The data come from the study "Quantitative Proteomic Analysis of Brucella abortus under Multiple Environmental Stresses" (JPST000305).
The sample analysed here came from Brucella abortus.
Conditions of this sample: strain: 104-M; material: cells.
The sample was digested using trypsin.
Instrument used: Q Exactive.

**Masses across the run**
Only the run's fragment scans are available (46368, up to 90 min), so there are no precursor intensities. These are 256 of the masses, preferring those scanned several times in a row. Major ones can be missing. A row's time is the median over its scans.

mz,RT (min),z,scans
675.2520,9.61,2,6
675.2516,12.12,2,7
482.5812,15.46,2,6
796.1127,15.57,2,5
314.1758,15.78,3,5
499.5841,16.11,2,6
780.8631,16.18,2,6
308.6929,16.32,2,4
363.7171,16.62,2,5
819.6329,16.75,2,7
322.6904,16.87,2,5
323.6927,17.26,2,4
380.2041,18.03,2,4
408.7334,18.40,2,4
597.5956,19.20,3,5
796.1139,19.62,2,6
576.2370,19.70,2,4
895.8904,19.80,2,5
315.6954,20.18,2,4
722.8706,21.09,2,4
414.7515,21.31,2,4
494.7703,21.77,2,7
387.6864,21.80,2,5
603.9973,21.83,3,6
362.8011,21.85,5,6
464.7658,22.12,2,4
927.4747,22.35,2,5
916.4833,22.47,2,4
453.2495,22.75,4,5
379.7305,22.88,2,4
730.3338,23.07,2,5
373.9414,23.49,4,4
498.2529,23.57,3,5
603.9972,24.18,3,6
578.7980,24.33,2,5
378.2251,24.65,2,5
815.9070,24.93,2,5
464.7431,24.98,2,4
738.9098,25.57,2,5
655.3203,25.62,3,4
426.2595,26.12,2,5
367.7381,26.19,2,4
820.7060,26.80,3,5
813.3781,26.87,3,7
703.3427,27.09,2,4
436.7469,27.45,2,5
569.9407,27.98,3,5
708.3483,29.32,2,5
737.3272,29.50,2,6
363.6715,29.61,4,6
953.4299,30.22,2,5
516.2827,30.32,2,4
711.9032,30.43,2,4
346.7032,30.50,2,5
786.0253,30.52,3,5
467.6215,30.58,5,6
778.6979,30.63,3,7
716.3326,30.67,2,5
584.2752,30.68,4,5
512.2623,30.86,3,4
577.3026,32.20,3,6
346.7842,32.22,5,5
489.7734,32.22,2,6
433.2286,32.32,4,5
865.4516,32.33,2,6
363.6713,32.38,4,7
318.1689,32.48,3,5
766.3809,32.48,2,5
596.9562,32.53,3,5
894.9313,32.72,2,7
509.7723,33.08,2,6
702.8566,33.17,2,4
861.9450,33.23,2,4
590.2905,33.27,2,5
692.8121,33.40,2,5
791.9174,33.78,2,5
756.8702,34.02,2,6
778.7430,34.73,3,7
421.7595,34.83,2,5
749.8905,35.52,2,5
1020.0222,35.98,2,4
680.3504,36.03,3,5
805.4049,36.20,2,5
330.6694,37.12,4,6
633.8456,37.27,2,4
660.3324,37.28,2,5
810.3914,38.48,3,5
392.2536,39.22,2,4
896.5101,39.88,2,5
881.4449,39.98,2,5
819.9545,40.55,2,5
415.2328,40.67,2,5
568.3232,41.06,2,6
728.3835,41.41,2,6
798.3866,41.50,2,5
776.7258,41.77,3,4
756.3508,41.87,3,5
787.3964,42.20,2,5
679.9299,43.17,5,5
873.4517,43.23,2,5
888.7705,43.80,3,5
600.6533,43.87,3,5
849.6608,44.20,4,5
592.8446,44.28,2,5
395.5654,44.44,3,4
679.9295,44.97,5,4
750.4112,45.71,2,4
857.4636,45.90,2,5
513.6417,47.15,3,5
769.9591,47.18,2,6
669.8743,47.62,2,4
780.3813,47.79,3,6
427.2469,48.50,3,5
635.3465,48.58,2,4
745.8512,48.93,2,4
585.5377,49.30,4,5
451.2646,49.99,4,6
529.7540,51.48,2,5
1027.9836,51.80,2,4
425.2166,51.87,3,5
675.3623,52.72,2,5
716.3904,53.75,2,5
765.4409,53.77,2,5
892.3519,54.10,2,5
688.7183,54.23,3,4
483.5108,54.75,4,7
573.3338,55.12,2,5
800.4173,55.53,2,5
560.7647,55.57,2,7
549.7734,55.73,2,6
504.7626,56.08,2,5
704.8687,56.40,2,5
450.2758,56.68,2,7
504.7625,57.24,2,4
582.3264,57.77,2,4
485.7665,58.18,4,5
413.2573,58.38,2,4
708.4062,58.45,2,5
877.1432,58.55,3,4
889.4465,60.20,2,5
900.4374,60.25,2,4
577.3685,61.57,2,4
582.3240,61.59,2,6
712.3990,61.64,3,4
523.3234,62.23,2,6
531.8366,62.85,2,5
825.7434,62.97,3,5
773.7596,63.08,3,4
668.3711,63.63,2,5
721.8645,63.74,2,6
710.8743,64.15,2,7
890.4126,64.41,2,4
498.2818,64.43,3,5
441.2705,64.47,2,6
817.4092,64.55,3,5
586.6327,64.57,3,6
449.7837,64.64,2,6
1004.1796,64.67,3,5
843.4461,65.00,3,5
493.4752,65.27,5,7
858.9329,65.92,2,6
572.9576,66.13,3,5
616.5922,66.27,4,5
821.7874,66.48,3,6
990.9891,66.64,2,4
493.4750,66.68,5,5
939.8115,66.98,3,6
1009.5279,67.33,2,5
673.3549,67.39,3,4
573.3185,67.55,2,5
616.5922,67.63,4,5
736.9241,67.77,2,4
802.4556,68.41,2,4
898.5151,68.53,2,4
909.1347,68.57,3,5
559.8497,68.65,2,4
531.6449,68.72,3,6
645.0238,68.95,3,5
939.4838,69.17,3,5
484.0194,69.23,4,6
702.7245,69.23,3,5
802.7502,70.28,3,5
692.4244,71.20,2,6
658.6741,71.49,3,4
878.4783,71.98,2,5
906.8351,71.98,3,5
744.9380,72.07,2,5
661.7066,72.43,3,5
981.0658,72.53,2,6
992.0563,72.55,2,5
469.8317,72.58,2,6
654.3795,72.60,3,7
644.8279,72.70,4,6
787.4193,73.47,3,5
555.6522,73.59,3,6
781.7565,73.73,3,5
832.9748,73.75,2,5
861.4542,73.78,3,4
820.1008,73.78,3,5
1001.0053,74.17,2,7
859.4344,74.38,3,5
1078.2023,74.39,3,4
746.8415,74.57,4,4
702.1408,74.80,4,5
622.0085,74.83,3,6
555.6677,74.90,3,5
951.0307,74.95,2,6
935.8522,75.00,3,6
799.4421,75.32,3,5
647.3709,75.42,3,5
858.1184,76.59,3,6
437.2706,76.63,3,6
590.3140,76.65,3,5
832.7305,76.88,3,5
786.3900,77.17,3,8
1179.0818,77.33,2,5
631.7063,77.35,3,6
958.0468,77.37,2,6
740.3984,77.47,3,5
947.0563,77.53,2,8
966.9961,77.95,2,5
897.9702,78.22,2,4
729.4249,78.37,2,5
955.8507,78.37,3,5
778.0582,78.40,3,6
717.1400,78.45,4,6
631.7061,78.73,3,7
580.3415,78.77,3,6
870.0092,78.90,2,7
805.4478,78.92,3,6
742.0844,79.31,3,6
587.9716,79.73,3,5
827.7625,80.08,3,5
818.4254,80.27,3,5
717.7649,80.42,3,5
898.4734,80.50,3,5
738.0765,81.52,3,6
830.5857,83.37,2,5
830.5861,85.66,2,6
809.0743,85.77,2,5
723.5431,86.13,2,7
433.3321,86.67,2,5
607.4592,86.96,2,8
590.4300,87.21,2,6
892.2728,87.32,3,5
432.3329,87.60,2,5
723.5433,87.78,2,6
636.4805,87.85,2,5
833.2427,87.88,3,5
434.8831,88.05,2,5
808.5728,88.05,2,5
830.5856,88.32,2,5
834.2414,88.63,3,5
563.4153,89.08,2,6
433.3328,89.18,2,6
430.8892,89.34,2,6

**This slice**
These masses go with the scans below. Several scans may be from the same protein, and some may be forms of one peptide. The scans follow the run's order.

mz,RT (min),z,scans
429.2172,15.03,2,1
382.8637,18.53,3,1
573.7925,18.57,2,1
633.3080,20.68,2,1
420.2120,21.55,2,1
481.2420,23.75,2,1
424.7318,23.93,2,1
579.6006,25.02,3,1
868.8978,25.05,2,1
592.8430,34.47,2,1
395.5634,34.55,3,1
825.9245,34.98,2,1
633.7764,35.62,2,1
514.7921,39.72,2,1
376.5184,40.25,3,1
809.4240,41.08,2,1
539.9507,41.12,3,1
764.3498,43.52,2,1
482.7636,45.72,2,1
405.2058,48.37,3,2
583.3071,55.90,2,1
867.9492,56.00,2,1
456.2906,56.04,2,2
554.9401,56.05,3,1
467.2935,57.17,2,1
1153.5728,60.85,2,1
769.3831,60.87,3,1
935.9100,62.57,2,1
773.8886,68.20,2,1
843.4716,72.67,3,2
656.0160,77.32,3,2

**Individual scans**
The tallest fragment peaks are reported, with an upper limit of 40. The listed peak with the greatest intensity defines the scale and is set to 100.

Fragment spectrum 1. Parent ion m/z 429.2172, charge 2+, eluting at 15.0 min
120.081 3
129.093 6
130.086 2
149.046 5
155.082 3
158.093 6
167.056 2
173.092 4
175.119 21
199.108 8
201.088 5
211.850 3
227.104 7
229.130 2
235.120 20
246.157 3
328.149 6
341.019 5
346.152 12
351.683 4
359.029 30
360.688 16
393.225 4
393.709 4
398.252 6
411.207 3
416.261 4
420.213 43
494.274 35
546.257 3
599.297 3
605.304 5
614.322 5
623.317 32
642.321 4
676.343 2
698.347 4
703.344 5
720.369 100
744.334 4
ID: HPETFAR (prob. 99%)
Protein: Cyclic beta 1-2 glucan synthetase (BruAb1_0108, Q57FR0)
Fragment matches: y6 720.369, prec-H2O 2+ 420.213, y4 494.274, y5 623.317, y1 175.119, b2 235.120, y6 2+ 360.688, b3-H2O 346.152, internal PE-CO 199.108, internal PE 227.104, y1-NH3 158.093, internal PET 328.149, y5-H2O 605.304, y6-NH3 703.344, y6-H2O 2+ 351.683, y3 393.225, y2 246.157, Imm-F 120.081, internal PETFA 546.257, y2-NH3 229.130

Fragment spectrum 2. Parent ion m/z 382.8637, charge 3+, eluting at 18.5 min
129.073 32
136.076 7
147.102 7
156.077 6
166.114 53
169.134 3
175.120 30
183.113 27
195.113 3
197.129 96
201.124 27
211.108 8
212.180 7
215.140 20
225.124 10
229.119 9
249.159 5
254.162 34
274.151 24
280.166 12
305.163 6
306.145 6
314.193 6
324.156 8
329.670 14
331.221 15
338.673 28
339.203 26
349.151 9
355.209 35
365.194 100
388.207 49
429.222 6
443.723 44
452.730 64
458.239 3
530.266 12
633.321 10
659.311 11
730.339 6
ID: EIEVETDRR (prob. 99%)
Protein: Cyclic beta 1-2 glucan synthetase (BruAb1_0108, Q57FR0)
Fragment matches: y7 2+ 452.730, y2 2+ 166.114, y6 2+ 388.207, y7-H2O 2+ 443.723, y1 175.120, y5 2+ 338.673, internal EV-CO 201.124, y4 2+ 274.151, a2 215.140, y2 331.221, y5-H2O 2+ 329.670, y4-NH3 530.266, y5-NH3 659.311, b2-H2O 225.124, internal EV 229.119, internal EV-H2O 211.108, y2-NH3 314.193, y3-NH3 429.222

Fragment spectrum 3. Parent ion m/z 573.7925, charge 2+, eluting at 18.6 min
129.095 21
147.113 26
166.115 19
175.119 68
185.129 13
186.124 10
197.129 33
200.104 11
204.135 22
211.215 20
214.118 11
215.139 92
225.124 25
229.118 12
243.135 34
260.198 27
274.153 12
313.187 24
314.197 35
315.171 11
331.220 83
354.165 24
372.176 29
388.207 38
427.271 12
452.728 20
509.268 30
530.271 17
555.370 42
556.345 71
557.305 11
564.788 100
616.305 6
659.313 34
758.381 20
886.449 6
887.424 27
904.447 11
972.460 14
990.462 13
Same neutral mass as scan 2, in a different charge state and at about the same time. Recurring here: scan 2's y1, y2, y4 2+, y6 2+ and y7 2+.
ID: EIEVETDRR (prob. 99%)
Protein: Cyclic beta 1-2 glucan synthetase (BruAb1_0108, Q57FR0)
Fragment matches: prec-H2O 2+ 564.788, a2 215.139, y2 331.220, y1 175.119, y6 2+ 388.207, y2-NH3 314.197, y5-NH3 659.313, b2 243.135, y8 2+ 509.268, b3 372.176, y7-NH3 887.424, b2-H2O 225.124, b3-H2O 354.165, y7 2+ 452.728, y6-NH3 758.381, y4-NH3 530.271, b8 972.460, y4 2+ 274.153, internal EV 229.118, y7 904.447, y7-H2O 886.449

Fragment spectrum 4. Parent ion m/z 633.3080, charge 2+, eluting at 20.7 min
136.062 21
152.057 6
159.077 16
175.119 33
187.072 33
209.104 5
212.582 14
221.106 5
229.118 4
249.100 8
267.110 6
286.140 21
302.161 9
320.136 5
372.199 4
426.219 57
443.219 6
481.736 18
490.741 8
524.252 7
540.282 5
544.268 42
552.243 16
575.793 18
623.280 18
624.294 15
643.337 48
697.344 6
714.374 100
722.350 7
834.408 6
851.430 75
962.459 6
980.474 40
ID: DAVEHAVTMHR (prob. 99%)
Protein: Cyclic beta 1-2 glucan synthetase (BruAb1_0108, Q57FR0)
Fragment matches: y6 714.374, y7 851.430, y7 2+ 426.219, y5 643.337, y4 544.268, y8 980.474, y1 175.119, b2 187.072, b3 286.140, b6 623.280, y8-H2O 2+ 481.736, y10 2+ 575.793, b5 552.243, a2 159.077, y8 2+ 490.741, internal EH-H2O 249.100, a5 524.252, b7 722.350, y7-NH3 834.408, y8-H2O 962.459, y3 443.219, y6-NH3 697.344, internal EH 267.110, internal HA 209.104, y9 2+ 540.282, internal VE 229.118

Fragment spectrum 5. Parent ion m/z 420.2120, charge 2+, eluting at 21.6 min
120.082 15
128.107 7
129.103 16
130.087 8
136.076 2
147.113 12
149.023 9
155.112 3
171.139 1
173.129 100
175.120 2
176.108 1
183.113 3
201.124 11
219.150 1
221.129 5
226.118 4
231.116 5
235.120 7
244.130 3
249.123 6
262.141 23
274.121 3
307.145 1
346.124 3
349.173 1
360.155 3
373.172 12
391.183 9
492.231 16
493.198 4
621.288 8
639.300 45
ID: TVFTEDK (prob. 99%)
Protein: Cyclic beta 1-2 glucan synthetase (BruAb1_0108, Q57FR0)
Fragment matches: a2 173.129, y5 639.300, y2 262.141, y4 492.231, y1-H2O 129.103, Imm-F 120.082, y1 147.113, y3-H2O 373.172, b2 201.124, y3 391.183, y1-NH3 130.087, y5-H2O 621.288, internal FT 249.123, internal FT-CO 221.129, internal FTED 493.198, internal TED 346.124, y2-H2O 244.130, b2-H2O 183.113

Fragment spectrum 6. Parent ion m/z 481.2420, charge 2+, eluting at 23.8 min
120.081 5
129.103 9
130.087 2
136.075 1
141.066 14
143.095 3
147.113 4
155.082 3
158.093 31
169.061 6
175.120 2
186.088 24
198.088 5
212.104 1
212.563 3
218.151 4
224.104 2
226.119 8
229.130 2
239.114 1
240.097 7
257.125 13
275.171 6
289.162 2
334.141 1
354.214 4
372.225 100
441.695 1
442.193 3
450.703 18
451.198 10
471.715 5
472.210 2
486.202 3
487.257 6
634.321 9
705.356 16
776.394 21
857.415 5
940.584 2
ID: NAAAFDPGAK (prob. 99%)
Protein: Cyclic beta 1-2 glucan synthetase (BruAb1_0108, Q57FR0)
Fragment matches: y4 372.225, a2 158.093, b2 186.088, y8 776.394, y7 705.356, b3 257.125, y1-H2O 129.103, y6 634.321, internal PGA 226.119, b3-NH3 240.097, y5 487.257, y3 275.171, b2-NH3 169.061, Imm-F 120.081, y4-H2O 354.214, y2 218.151, y1 147.113, internal PG 155.082, a3 229.130, y1-NH3 130.087, internal AFD 334.141, b3-H2O 239.114

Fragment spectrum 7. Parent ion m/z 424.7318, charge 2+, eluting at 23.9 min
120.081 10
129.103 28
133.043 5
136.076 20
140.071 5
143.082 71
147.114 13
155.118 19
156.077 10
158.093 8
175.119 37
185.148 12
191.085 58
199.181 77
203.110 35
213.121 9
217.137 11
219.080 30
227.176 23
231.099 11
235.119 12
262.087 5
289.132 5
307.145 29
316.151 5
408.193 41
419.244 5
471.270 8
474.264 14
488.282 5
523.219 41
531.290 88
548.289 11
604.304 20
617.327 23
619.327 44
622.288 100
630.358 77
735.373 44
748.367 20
ID: ILVDTC(+57.02)K (prob. 99%)
Protein: Cyclic beta 1-2 glucan synthetase (BruAb1_0108, Q57FR0)
Fragment matches: y5 622.288, a2 199.181, y6 735.373, y3 408.193, y4 523.219, y2 307.145, y1-H2O 129.103, b2 227.176, y1 147.114, y2-H2O 289.132, Imm-C(cam) 133.043, internal VDT 316.151
Further peaks fit a co-eluting peptide: TEAEMLR, charge 2, m/z 425.21; its peaks: y1 175.119, b2 231.099, y3 419.244, y4 548.289, y5 619.327, y6 748.367

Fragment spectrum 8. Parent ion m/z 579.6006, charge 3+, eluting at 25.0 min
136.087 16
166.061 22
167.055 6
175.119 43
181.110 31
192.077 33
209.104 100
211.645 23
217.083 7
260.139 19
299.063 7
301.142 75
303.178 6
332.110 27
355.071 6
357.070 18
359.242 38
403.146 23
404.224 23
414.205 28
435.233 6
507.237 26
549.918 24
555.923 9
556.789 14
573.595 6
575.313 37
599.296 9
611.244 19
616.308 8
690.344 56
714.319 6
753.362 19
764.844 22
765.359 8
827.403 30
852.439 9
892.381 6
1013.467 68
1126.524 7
ID: AHTDDAIGEHDTDALR (prob. 99%)
Protein: Cyclic beta 1-2 glucan synthetase (BruAb1_0108, Q57FR0)
Fragment matches: b2 209.104, y9 1013.467, y6 690.344, y1 175.119, y3 359.242, y5 575.313, a2 181.110, y7 827.403, y7 2+ 414.205, internal TDD 332.110, y9 2+ 507.237, internal TDDA 403.146, y14 2+ 764.844, b6 611.244, y15 3+ 555.923, y11 2+ 599.296, internal TD 217.083, prec-H2O 3+ 573.595, y13 2+ 714.319, b9-H2O 892.381

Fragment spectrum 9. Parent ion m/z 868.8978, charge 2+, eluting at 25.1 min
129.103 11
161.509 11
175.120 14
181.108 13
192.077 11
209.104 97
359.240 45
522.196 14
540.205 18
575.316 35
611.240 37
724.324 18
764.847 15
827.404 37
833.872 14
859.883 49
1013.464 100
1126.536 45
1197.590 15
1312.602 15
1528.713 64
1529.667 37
Same neutral mass as scan 8, at another charge and at about the same time. The peaks in common include scan 8's b2, b6, y1, y3, y5, y7, y9 and y14 2+.
ID: AHTDDAIGEHDTDALR (prob. 99%)
Protein: Cyclic beta 1-2 glucan synthetase (BruAb1_0108, Q57FR0)
Fragment matches: y9 1013.464, b2 209.104, y14 1528.713, prec-H2O 2+ 859.883, y3 359.240, y10 1126.536, b6 611.240, y7 827.404, y5 575.316, b5 540.205, b7 724.324, y14 2+ 764.847, y12 1312.602, y11 1197.590, b5-H2O 522.196, y1 175.120, a2 181.108

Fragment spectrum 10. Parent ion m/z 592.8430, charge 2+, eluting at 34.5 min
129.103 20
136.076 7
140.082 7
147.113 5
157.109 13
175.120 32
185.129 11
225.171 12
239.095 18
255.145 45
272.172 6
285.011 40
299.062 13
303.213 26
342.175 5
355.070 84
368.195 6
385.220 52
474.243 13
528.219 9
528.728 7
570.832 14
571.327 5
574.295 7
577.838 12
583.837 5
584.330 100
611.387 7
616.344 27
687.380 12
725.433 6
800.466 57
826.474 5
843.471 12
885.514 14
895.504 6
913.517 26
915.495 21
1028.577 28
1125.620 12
ID: RLDIINTSPR (prob. 99%)
Protein: Cyclic beta 1-2 glucan synthetase (BruAb1_0108, Q57FR0)
Fragment matches: prec-NH3 2+ 584.330, y7 800.466, b3 385.220, y2-NH3 255.145, y1 175.120, y9 1028.577, b8 913.517, y8 915.495, a8 885.514, y1-H2O 157.109, y6 687.380, b5 611.387, y5 574.295, y2 272.172, b8-H2O 895.504, b6 725.433, b3-NH3 368.195, prec-H2O 2+ 583.837, b7 826.474, y3-NH3 342.175

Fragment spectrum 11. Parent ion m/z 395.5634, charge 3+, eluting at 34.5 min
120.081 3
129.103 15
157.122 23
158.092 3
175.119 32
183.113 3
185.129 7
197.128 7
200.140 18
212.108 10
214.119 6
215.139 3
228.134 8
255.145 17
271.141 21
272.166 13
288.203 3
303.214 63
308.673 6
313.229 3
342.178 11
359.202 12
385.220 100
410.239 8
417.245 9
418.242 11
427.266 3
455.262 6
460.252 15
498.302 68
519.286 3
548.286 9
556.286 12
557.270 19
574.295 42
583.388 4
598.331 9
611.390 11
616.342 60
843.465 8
The same neutral mass as scan 10, in a different charge state and at about the same time. The peaks in common include that scan's b3, b5, y1, y2 and y5.
ID: RLDIINTSPR (prob. 99%)
Protein: Cyclic beta 1-2 glucan synthetase (BruAb1_0108, Q57FR0)
Fragment matches: b3 385.220, b4 498.302, y5 574.295, y1 175.119, y5-NH3 557.270, internal IN-CO 200.140, y2-NH3 255.145, y4 460.252, y2 272.166, y5-H2O 556.286, y3 359.202, y3-NH3 342.178, b5 611.390, internal IN 228.134, y1-NH3 158.092

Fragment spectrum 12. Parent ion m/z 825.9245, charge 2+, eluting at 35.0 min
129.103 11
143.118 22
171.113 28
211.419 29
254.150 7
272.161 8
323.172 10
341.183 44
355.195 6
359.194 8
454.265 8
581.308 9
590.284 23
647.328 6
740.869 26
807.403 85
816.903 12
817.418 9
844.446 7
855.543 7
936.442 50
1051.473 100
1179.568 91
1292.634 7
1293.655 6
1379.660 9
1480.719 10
ID: AVTSIKDEPETASFR (prob. 99%)
Protein: Cyclic beta 1-2 glucan synthetase (BruAb1_0108, Q57FR0)
Fragment matches: y9 1051.473, y10 1179.568, y7 807.403, y8 936.442, b4-H2O 341.183, b2 171.113, y13 2+ 740.869, y10 2+ 590.284, a2 143.118, y13 1480.719, y5 581.308, prec-NH3 2+ 817.418, b4 359.194, b3 272.161, b5-H2O 454.265, y11 1292.634, b3-H2O 254.150, b8 844.446

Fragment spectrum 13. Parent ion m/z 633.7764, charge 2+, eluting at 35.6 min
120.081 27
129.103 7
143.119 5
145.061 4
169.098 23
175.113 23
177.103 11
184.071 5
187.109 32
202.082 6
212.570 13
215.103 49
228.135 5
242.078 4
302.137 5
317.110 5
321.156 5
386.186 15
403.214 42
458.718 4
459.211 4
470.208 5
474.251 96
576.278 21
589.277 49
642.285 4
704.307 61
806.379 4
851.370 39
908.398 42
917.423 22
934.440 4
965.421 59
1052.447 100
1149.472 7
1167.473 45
ID: VDSGGFDDAPMR (prob. 99%)
Protein: Cyclic beta 1-2 glucan synthetase (BruAb1_0108, Q57FR0)
Fragment matches: y10 1052.447, y4 474.251, y6 704.307, y9 965.421, b2 215.103, y5 589.277, y11 1167.473, y8 908.398, y3 403.214, y7 851.370, a2 187.109, Imm-F 120.081, internal AP 169.098, y3-NH3 386.186, y11-H2O 1149.472, internal SGG 202.082, internal DSGG 317.110, b3 302.137, internal SGG-H2O 184.071, internal SG 145.061

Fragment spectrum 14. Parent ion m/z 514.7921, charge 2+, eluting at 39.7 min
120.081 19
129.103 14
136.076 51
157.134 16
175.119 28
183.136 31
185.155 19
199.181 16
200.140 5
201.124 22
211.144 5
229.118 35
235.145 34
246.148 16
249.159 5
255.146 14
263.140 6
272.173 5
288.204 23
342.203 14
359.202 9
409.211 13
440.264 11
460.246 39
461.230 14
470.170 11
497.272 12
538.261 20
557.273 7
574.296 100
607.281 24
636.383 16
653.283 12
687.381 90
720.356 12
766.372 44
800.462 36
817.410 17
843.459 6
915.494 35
Against scan 11, this peptide measures about 156.10 Da lighter. Recurring here: scan 11's y1, y2, y3, y4 and y5. Moved by the same mass: scan 11's b3 to 229.118 (b2 here), b4 to 342.203 (b3 here).
ID: LDIINTSPR (prob. 99%)
Protein: Cyclic beta 1-2 glucan synthetase (BruAb1_0108, Q57FR0)
Fragment matches: y5 574.296, y6 687.381, y4 460.246, y7 800.462, y8 915.494, b2 229.118, y1 175.119, a2 201.124, b3 342.203, y2-NH3 255.146, y3 359.202, y5-NH3 557.273, y2 272.173

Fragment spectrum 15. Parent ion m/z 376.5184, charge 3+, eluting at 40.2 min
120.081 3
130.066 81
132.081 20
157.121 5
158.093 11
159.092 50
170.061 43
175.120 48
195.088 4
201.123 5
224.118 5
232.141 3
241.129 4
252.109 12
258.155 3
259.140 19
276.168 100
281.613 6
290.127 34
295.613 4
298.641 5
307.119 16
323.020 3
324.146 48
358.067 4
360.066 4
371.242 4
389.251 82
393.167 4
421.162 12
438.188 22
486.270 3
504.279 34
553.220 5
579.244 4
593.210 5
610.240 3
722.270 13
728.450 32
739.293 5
ID: WHNWDITR (prob. 99%)
Protein: Cyclic beta 1-2 glucan synthetase (BruAb1_0108, Q57FR0)
Fragment matches: y2 276.168, y3 389.251, Imm-W 159.092, b2 324.146, y1 175.120, y4 504.279, b3 438.188, y2-NH3 259.140, b5-NH3 722.270, b3-NH3 421.162, internal HN 252.109, y1-NH3 158.093, internal HNWD 553.220, b5 739.293, y3-H2O 371.242, y2-H2O 258.155, y4-H2O 486.270

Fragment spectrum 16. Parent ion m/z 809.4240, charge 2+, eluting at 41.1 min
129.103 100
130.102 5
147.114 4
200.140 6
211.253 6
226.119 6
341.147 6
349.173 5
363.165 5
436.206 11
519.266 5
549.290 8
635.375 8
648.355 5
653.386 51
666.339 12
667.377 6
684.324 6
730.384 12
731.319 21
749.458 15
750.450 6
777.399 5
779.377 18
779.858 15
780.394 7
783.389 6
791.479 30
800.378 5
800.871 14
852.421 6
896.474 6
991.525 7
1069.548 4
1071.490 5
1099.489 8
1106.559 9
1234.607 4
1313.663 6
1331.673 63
ID: SAKPQDTLEVLSSDK (prob. 99%)
Protein: Cyclic beta 1-2 glucan synthetase (BruAb1_0108, Q57FR0)
Fragment matches: y1-H2O 129.103, y12 1331.673, y13 2+ 730.384, y12 2+ 666.339, y4 436.206, y10 1106.559, y5 549.290, y9 991.525, y12-H2O 1313.663, internal PQDTLE 684.324, internal PQD 341.147, y6 648.355, y7 777.399, y3 349.173, y1 147.114, y11 1234.607, b10 1069.548

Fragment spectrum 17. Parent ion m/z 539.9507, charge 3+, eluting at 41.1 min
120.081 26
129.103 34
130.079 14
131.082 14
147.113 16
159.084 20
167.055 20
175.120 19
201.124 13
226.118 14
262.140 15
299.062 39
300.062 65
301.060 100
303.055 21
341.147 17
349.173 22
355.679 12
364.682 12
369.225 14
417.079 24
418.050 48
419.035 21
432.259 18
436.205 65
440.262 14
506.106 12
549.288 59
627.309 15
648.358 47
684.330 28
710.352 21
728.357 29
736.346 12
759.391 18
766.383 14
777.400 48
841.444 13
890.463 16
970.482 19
The same neutral mass as scan 16, in a different charge state and at about the same time. Shared peaks include that scan's y1, y3, y4, y5, y6 and y7.
ID: SAKPQDTLEVLSSDK (prob. 99%)
Protein: Cyclic beta 1-2 glucan synthetase (BruAb1_0108, Q57FR0)
Fragment matches: y4 436.205, y5 549.288, y7 777.400, y6 648.358, y1-H2O 129.103, b7 728.357, y3 349.173, b7-H2O 710.352, b9 970.482, y7-H2O 759.391, internal PQD 341.147, y1 147.113, b6 627.309, y2 262.140, a2 131.082, internal PQ 226.118, internal LS 201.124, b8 841.444, b7 2+ 364.682, b7-H2O 2+ 355.679

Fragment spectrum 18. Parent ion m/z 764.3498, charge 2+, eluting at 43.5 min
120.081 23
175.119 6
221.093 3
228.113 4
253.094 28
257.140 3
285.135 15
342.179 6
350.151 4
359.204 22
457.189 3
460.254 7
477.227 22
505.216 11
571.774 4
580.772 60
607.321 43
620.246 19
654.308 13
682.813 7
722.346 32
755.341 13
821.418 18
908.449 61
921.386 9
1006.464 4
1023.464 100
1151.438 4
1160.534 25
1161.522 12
ID: YGFHDSVDFTPSR (prob. 99%)
Protein: Cyclic beta 1-2 glucan synthetase (BruAb1_0108, Q57FR0)
Fragment matches: y9 1023.464, y8 908.449, y10 2+ 580.772, y5 607.321, y6 722.346, internal HD 253.094, y10 1160.534, Imm-F 120.081, a4 477.227, y3 359.204, b5 620.246, y7 821.418, internal FH 285.135, y11 2+ 654.308, prec-H2O 2+ 755.341, b4 505.216, b8 921.386, y12 2+ 682.813, y4 460.254, y1 175.119, y3-NH3 342.179, y9-NH3 1006.464, b3-H2O 350.151, y10-H2O 2+ 571.774, internal FH-CO 257.140, b2 221.093

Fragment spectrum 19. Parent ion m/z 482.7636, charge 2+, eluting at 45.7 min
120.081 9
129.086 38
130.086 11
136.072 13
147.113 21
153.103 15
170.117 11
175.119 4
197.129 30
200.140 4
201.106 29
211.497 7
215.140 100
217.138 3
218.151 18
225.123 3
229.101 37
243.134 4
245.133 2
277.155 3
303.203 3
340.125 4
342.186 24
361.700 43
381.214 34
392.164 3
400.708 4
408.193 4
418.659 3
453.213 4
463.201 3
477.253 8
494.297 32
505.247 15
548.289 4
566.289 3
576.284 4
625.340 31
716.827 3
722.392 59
ID: EIPMIYAK (prob. 99%)
Protein: Cyclic beta 1-2 glucan synthetase (BruAb1_0108, Q57FR0)
Fragment matches: a2 215.140, y6 722.392, y6 2+ 361.700, internal PM 229.101, y3 381.214, y4 494.297, y5 625.340, internal PM-CO 201.106, internal IPM 342.186, y1 147.113, y2 218.151, internal PMIY 505.247, y1-NH3 130.086, internal PMIYA 576.284, y2-H2O 200.140, internal MIY 408.193, b4-H2O 453.213, b2 243.134, b2-H2O 225.123, internal IY 277.155, internal MI-CO 217.138, internal MI 245.133

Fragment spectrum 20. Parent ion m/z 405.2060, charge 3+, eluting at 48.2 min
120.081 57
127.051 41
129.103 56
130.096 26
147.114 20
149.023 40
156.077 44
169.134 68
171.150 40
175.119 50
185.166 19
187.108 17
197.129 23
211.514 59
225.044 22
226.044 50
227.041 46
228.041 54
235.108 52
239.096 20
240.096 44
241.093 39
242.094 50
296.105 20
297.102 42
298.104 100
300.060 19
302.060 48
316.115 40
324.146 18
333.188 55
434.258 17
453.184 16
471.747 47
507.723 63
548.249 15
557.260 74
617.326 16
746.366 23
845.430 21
ID: GDVPVEHWFK (prob. 90%)
Protein: Cyclic beta 1-2 glucan synthetase (BruAb1_0108, Q57FR0)
Fragment matches: Imm-F 120.081, y1-H2O 129.103, y7 2+ 471.747, y5 746.366, y6 845.430, y1 147.114, y4 617.326

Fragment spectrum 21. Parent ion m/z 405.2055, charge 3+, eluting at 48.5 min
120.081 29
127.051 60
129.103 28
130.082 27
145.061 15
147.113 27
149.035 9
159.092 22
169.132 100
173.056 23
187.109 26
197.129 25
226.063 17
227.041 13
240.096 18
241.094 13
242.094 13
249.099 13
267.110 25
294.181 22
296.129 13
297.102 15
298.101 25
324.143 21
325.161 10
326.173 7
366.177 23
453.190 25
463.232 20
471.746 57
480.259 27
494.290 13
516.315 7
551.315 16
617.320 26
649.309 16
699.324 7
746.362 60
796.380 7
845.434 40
The same precursor as scan 20 and at about the same time. Recurring here: scan 20's y1, y4, y5, y6 and y7 2+.
ID: GDVPVEHWFK (prob. 99%)
Protein: Cyclic beta 1-2 glucan synthetase (BruAb1_0108, Q57FR0)
Fragment matches: y5 746.362, y7 2+ 471.746, y6 845.434, Imm-F 120.081, y1-H2O 129.103, y1 147.113, y3 480.259, y4 617.320, internal EHW 453.190, b2 173.056, internal VEH 366.177, y2 294.181, Imm-W 159.092, y3-NH3 463.232, internal PVEHW 649.309, a2 145.061, internal PVE 326.173, internal PVEHWF 796.380

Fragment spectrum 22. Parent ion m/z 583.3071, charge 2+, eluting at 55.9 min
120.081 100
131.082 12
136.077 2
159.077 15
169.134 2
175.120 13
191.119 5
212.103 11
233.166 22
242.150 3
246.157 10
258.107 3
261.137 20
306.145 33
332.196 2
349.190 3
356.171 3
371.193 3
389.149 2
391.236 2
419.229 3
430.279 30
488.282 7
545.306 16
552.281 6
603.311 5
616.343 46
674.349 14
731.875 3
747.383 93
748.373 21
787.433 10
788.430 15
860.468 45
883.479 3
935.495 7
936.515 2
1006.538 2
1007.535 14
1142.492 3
ID: SAFLMADAIAR (prob. 99%)
Protein: Cyclic beta 1-2 glucan synthetase (BruAb1_0108, Q57FR0)
Fragment matches: Imm-F 120.081, y7 747.383, y6 616.343, y8 860.468, b3 306.145, y4 430.279, y5 545.306, b2 159.077, y9 1007.535, y1 175.120, a2 131.082, y2 246.157, internal ADAI 371.193, b4 419.229, internal ADA 258.107, a4 391.236, internal MADA 389.149, internal AFL 332.196

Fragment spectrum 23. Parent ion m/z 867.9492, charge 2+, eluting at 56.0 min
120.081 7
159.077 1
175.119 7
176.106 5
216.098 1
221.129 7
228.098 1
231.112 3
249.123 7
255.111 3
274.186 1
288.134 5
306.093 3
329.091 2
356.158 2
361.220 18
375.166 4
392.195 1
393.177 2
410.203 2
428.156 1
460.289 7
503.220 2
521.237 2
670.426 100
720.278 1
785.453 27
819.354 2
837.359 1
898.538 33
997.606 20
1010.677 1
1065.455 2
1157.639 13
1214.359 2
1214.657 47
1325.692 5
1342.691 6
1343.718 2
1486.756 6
ID: FTGSQGC(+57.02)VLDPIVSVR (prob. 99%)
Protein: Cyclic beta 1-2 glucan synthetase (BruAb1_0108, Q57FR0)
Fragment matches: y6 670.426, y11 1214.657, y8 898.538, y7 785.453, y9 997.606, y3 361.220, y10 1157.639, b2 249.123, y4 460.289, a2 221.129, y1 175.119, Imm-F 120.081, b3-H2O 288.134, y12-NH3 1325.692, b4-H2O 375.166, b2-H2O 231.112, b5-H2O 503.220, b5 521.237, b4 393.177, b8-H2O 819.354, internal SQ 216.098, internal TG 159.077, y2 274.186, b7-H2O 720.278, b8 837.359

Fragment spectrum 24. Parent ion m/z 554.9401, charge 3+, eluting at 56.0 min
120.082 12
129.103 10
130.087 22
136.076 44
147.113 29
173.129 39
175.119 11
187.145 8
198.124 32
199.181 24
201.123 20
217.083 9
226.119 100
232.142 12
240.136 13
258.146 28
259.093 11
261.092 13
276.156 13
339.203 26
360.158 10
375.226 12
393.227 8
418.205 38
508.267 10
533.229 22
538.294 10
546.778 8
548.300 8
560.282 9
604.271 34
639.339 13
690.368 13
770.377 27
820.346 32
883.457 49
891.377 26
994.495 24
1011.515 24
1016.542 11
ID: TVMEVIVASEADGEGR (prob. 99%)
Protein: Cyclic beta 1-2 glucan synthetase (BruAb1_0108, Q57FR0)
Fragment matches: a2 173.129, y4 418.205, y6 604.271, y8 820.346, internal VAS 258.146, y9 891.377, y5 533.229, b2 201.123, internal VAS-H2O 240.136, y2 232.142, y1 175.119, internal VME 360.158, b5 560.282

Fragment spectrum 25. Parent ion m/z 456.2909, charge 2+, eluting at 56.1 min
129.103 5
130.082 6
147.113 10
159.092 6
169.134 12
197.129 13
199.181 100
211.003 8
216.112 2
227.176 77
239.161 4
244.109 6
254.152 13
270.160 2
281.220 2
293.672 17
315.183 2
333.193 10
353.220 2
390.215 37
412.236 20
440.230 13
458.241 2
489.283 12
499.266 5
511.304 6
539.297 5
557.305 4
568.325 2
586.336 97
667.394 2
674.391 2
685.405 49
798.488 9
ID: LLVPVGWK (prob. 99%)
Protein: Cyclic beta 1-2 glucan synthetase (BruAb1_0108, Q57FR0)
Fragment matches: a2 199.181, y5 586.336, b2 227.176, y6 685.405, y3 390.215, y5 2+ 293.672, internal PVGW 440.230, internal VP 197.129, internal PVG 254.152, internal VP-CO 169.134, y4 489.283, y1 147.113, y2 333.193, y7 798.488, Imm-W 159.092, internal GW 244.109, y1-H2O 129.103, y2-H2O 315.183, internal VPVG 353.220, internal GW-CO 216.112

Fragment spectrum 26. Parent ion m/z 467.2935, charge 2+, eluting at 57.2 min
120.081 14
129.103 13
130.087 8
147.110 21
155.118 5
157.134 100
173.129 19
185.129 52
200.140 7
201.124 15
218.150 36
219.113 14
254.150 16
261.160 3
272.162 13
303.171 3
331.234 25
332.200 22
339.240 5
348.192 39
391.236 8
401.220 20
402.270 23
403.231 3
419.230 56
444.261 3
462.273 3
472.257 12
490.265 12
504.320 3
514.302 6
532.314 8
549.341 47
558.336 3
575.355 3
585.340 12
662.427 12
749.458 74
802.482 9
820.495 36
ID: LASLFAIAK (prob. 99%)
Protein: Cyclic beta 1-2 glucan synthetase (BruAb1_0108, Q57FR0)
Fragment matches: a2 157.134, y7 749.458, internal ASLF 419.230, b2 185.129, y5 549.341, internal SLF 348.192, y8 820.495, y2 218.150, y3 331.234, y4 402.270, internal LFA 332.200, b3-H2O 254.150, y2-NH3 201.124, Imm-F 120.081, internal FA 219.113, b3 272.162, y1-H2O 129.103, b6-H2O 585.340, y6 662.427, y8-H2O 802.482, b5 532.314, y1-NH3 130.087, y2-H2O 200.140, b5-H2O 514.302, internal LF 261.160, a5 504.320

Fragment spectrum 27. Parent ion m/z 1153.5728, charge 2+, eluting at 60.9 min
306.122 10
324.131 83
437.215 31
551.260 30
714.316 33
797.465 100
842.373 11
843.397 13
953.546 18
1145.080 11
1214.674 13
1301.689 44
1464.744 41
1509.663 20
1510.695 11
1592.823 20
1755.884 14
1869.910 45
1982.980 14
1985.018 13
ID: DAHLNYQYSNFGVPNLGLQR (prob. 90%)
Protein: Cyclic beta 1-2 glucan synthetase (BruAb1_0108, Q57FR0)
Fragment matches: y7 797.465, b3 324.131, y16 1869.910, y12 1301.689, y13 1464.744, b6 714.316, b4 437.215, b5 551.260, y14 1592.823, b13 1509.663, y9 953.546, y15 1755.884, y17 1982.980, y11 1214.674, b7 842.373, b3-H2O 306.122

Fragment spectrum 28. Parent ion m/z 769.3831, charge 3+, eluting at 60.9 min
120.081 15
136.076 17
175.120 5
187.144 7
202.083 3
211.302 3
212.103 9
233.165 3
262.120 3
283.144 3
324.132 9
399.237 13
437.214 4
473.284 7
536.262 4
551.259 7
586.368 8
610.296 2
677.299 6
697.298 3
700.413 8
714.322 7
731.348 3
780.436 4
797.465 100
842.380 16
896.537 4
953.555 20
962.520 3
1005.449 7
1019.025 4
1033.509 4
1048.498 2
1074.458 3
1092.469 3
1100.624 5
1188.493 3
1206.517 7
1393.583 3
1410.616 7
The same neutral mass as scan 27, in a different charge state and at about the same time. The peaks in common include that scan's b3, b4, b5, b6, b7, y7 and y9.
ID: DAHLNYQYSNFGVPNLGLQR (prob. 99%)
Protein: Cyclic beta 1-2 glucan synthetase (BruAb1_0108, Q57FR0)
Fragment matches: y7 797.465, y9 953.555, Imm-Y 136.076, b7 842.380, Imm-F 120.081, y7 2+ 399.237, internal PN 212.103, b3 324.132, y5 586.368, y6 700.413, b5 551.259, b12 1410.616, y4 473.284, b10 1206.517, b6 714.322, b8 1005.449, b11 2+ 677.299, y1 175.120, y10 1100.624, b4 437.214, y7-NH3 780.436, y8 896.537, b12-NH3 1393.583, b9 1092.469, internal NF 262.120, b9-H2O 1074.458, b6-NH3 697.298, internal SN 202.083

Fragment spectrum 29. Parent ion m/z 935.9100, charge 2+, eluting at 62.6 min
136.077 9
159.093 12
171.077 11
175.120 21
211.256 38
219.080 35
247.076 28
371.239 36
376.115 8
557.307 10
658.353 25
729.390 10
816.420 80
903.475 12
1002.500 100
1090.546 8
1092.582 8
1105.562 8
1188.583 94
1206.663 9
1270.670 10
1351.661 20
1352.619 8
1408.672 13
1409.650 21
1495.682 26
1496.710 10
ID: DMESGYWWSATGEPVR (prob. 99%)
Protein: Cyclic beta 1-2 glucan synthetase (BruAb1_0108, Q57FR0)
Fragment matches: y9 1002.500, y10 1188.583, y8 816.420, y3 371.239, a2 219.080, b2 247.076, y13 1495.682, y6 658.353, y1 175.120, y11 1351.661, y12 1408.672, Imm-W 159.093, y7 729.390, y5 557.307, Imm-Y 136.077, b3 376.115

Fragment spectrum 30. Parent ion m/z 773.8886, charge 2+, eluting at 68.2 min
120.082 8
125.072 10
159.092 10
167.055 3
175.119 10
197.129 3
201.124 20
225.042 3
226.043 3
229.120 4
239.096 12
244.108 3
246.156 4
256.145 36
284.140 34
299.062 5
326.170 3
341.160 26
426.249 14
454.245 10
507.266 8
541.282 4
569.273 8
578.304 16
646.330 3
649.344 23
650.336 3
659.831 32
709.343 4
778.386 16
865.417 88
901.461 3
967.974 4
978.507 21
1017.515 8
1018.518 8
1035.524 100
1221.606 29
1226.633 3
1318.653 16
ID: DLPWGISEAAFNAR (prob. 99%)
Protein: Cyclic beta 1-2 glucan synthetase (BruAb1_0108, Q57FR0)
Fragment matches: y10 1035.524, y8 865.417, internal PW-CO 256.145, internal PW 284.140, y12 2+ 659.831, y11 1221.606, internal PWG 341.160, y6 649.344, y9 978.507, a2 201.124, y12 1318.653, y5 578.304, y7 778.386, internal LPWG 454.245, y1 175.119, Imm-W 159.092, Imm-F 120.082, y4 507.266, y10-H2O 13C 1018.518, b5 569.273, y10-H2O 1017.515, y2 246.156, b2 229.120, b3 326.170, internal WG 244.108

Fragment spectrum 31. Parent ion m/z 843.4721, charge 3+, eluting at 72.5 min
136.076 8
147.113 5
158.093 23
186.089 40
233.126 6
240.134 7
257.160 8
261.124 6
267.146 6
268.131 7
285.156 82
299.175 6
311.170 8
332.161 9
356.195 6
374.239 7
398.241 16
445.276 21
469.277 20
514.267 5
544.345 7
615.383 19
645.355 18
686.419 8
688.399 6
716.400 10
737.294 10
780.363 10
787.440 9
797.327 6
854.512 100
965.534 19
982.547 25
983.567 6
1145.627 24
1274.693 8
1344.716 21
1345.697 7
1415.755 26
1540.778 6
ID: NAVIAPYASLLAAQYQPAAAVANLK (prob. 99%)
Protein: Cyclic beta 1-2 glucan synthetase (BruAb1_0108, Q57FR0)
Fragment matches: y9 854.512, b3 285.156, b2 186.089, y14 1415.755, b10-H2O 982.547, y11 1145.627, a2 158.093, y4 445.276, y13 1344.716, b5 469.277, y10-NH3 965.534, y6 615.383, internal PYASLL 645.355, b4 398.241, internal APY 332.161, Imm-Y 136.076, y7 686.419, a3 257.160, internal PAAA 311.170, internal PAA 240.134, y3 374.239, b3-NH3 268.131, y5 544.345, b3-H2O 267.146, internal AVAN 356.195, internal PY-CO 233.126, internal PY 261.124, y1 147.113

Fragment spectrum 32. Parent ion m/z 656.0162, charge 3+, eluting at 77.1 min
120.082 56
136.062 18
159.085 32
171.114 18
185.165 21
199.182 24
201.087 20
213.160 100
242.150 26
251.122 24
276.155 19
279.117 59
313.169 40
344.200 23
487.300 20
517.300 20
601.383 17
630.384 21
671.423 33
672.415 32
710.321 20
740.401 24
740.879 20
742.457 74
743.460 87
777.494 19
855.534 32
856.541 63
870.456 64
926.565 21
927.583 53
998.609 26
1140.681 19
ID: FHNDPVIEAAELLLQEK (prob. 85%)
Protein: Cyclic beta 1-2 glucan synthetase (BruAb1_0108, Q57FR0)
Fragment matches: y6 743.460, Imm-F 120.082, y5 630.384, y4 517.300, b6 710.321, y2 276.155
Further peaks fit a co-eluting peptide: GIAAAALAALLQAR, charge 2, m/z 655.40; its peaks: b2 171.114, b3 242.150, y4 487.300, y6 671.423, y7 742.457

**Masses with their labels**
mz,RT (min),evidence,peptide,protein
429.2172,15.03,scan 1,HPETFAR,Cyclic beta 1-2 glucan synthetase (Q57FR0)
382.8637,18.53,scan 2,EIEVETDRR,Cyclic beta 1-2 glucan synthetase (Q57FR0)
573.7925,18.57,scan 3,EIEVETDRR,Cyclic beta 1-2 glucan synthetase (Q57FR0)
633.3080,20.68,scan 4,DAVEHAVTMHR,Cyclic beta 1-2 glucan synthetase (Q57FR0)
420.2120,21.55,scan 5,TVFTEDK,Cyclic beta 1-2 glucan synthetase (Q57FR0)
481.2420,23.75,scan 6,NAAAFDPGAK,Cyclic beta 1-2 glucan synthetase (Q57FR0)
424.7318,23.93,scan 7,ILVDTC(+57.02)K,Cyclic beta 1-2 glucan synthetase (Q57FR0)
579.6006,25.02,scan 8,AHTDDAIGEHDTDALR,Cyclic beta 1-2 glucan synthetase (Q57FR0)
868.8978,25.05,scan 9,AHTDDAIGEHDTDALR,Cyclic beta 1-2 glucan synthetase (Q57FR0)
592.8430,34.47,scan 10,RLDIINTSPR,Cyclic beta 1-2 glucan synthetase (Q57FR0)
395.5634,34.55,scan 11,RLDIINTSPR,Cyclic beta 1-2 glucan synthetase (Q57FR0)
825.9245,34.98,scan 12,AVTSIKDEPETASFR,Cyclic beta 1-2 glucan synthetase (Q57FR0)
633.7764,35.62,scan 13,VDSGGFDDAPMR,Cyclic beta 1-2 glucan synthetase (Q57FR0)
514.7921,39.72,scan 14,LDIINTSPR,Cyclic beta 1-2 glucan synthetase (Q57FR0)
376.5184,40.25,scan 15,WHNWDITR,Cyclic beta 1-2 glucan synthetase (Q57FR0)
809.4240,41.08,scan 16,SAKPQDTLEVLSSDK,Cyclic beta 1-2 glucan synthetase (Q57FR0)
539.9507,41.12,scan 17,SAKPQDTLEVLSSDK,Cyclic beta 1-2 glucan synthetase (Q57FR0)
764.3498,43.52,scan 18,YGFHDSVDFTPSR,Cyclic beta 1-2 glucan synthetase (Q57FR0)
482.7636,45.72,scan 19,EIPMIYAK,Cyclic beta 1-2 glucan synthetase (Q57FR0)
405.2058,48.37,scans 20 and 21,GDVPVEHWFK,Cyclic beta 1-2 glucan synthetase (Q57FR0)
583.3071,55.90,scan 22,SAFLMADAIAR,Cyclic beta 1-2 glucan synthetase (Q57FR0)
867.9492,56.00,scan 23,FTGSQGC(+57.02)VLDPIVSVR,Cyclic beta 1-2 glucan synthetase (Q57FR0)
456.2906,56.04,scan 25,LLVPVGWK,Cyclic beta 1-2 glucan synthetase (Q57FR0)
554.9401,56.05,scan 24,TVMEVIVASEADGEGR,Cyclic beta 1-2 glucan synthetase (Q57FR0)
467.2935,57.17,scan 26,LASLFAIAK,Cyclic beta 1-2 glucan synthetase (Q57FR0)
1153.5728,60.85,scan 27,DAHLNYQYSNFGVPNLGLQR,Cyclic beta 1-2 glucan synthetase (Q57FR0)
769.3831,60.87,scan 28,DAHLNYQYSNFGVPNLGLQR,Cyclic beta 1-2 glucan synthetase (Q57FR0)
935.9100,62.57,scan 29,DMESGYWWSATGEPVR,Cyclic beta 1-2 glucan synthetase (Q57FR0)
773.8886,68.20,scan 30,DLPWGISEAAFNAR,Cyclic beta 1-2 glucan synthetase (Q57FR0)
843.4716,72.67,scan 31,NAVIAPYASLLAAQYQPAAAVANLK,Cyclic beta 1-2 glucan synthetase (Q57FR0)
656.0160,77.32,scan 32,FHNDPVIEAAELLLQEK,Cyclic beta 1-2 glucan synthetase (Q57FR0)

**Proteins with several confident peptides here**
- Scans 1, 2, 3, 4, 5, 6, 7, 8, 9, 10, 11, 12, 13, 14, 15, 16, 17, 18, 19, 20, 21, 22, 23, 24, 25, 26, 27, 28, 29, 30, 31 and 32: 26 peptides of Cyclic beta 1-2 glucan synthetase (BruAb1_0108, Q57FR0). These scans cover residues 900-910, 990-1004, 1185-1199, 1235-1257, 1312-1330, 1334-1341, 1388-1421, 1426-1450, 1461-1473, 1511-1527, 1531-1538, 1545-1556, 1590-1597, 1615-1630, 1638-1644, 1656-1681, 1752-1760, 1771-1796 and 1820-1837 of its 2867 residues.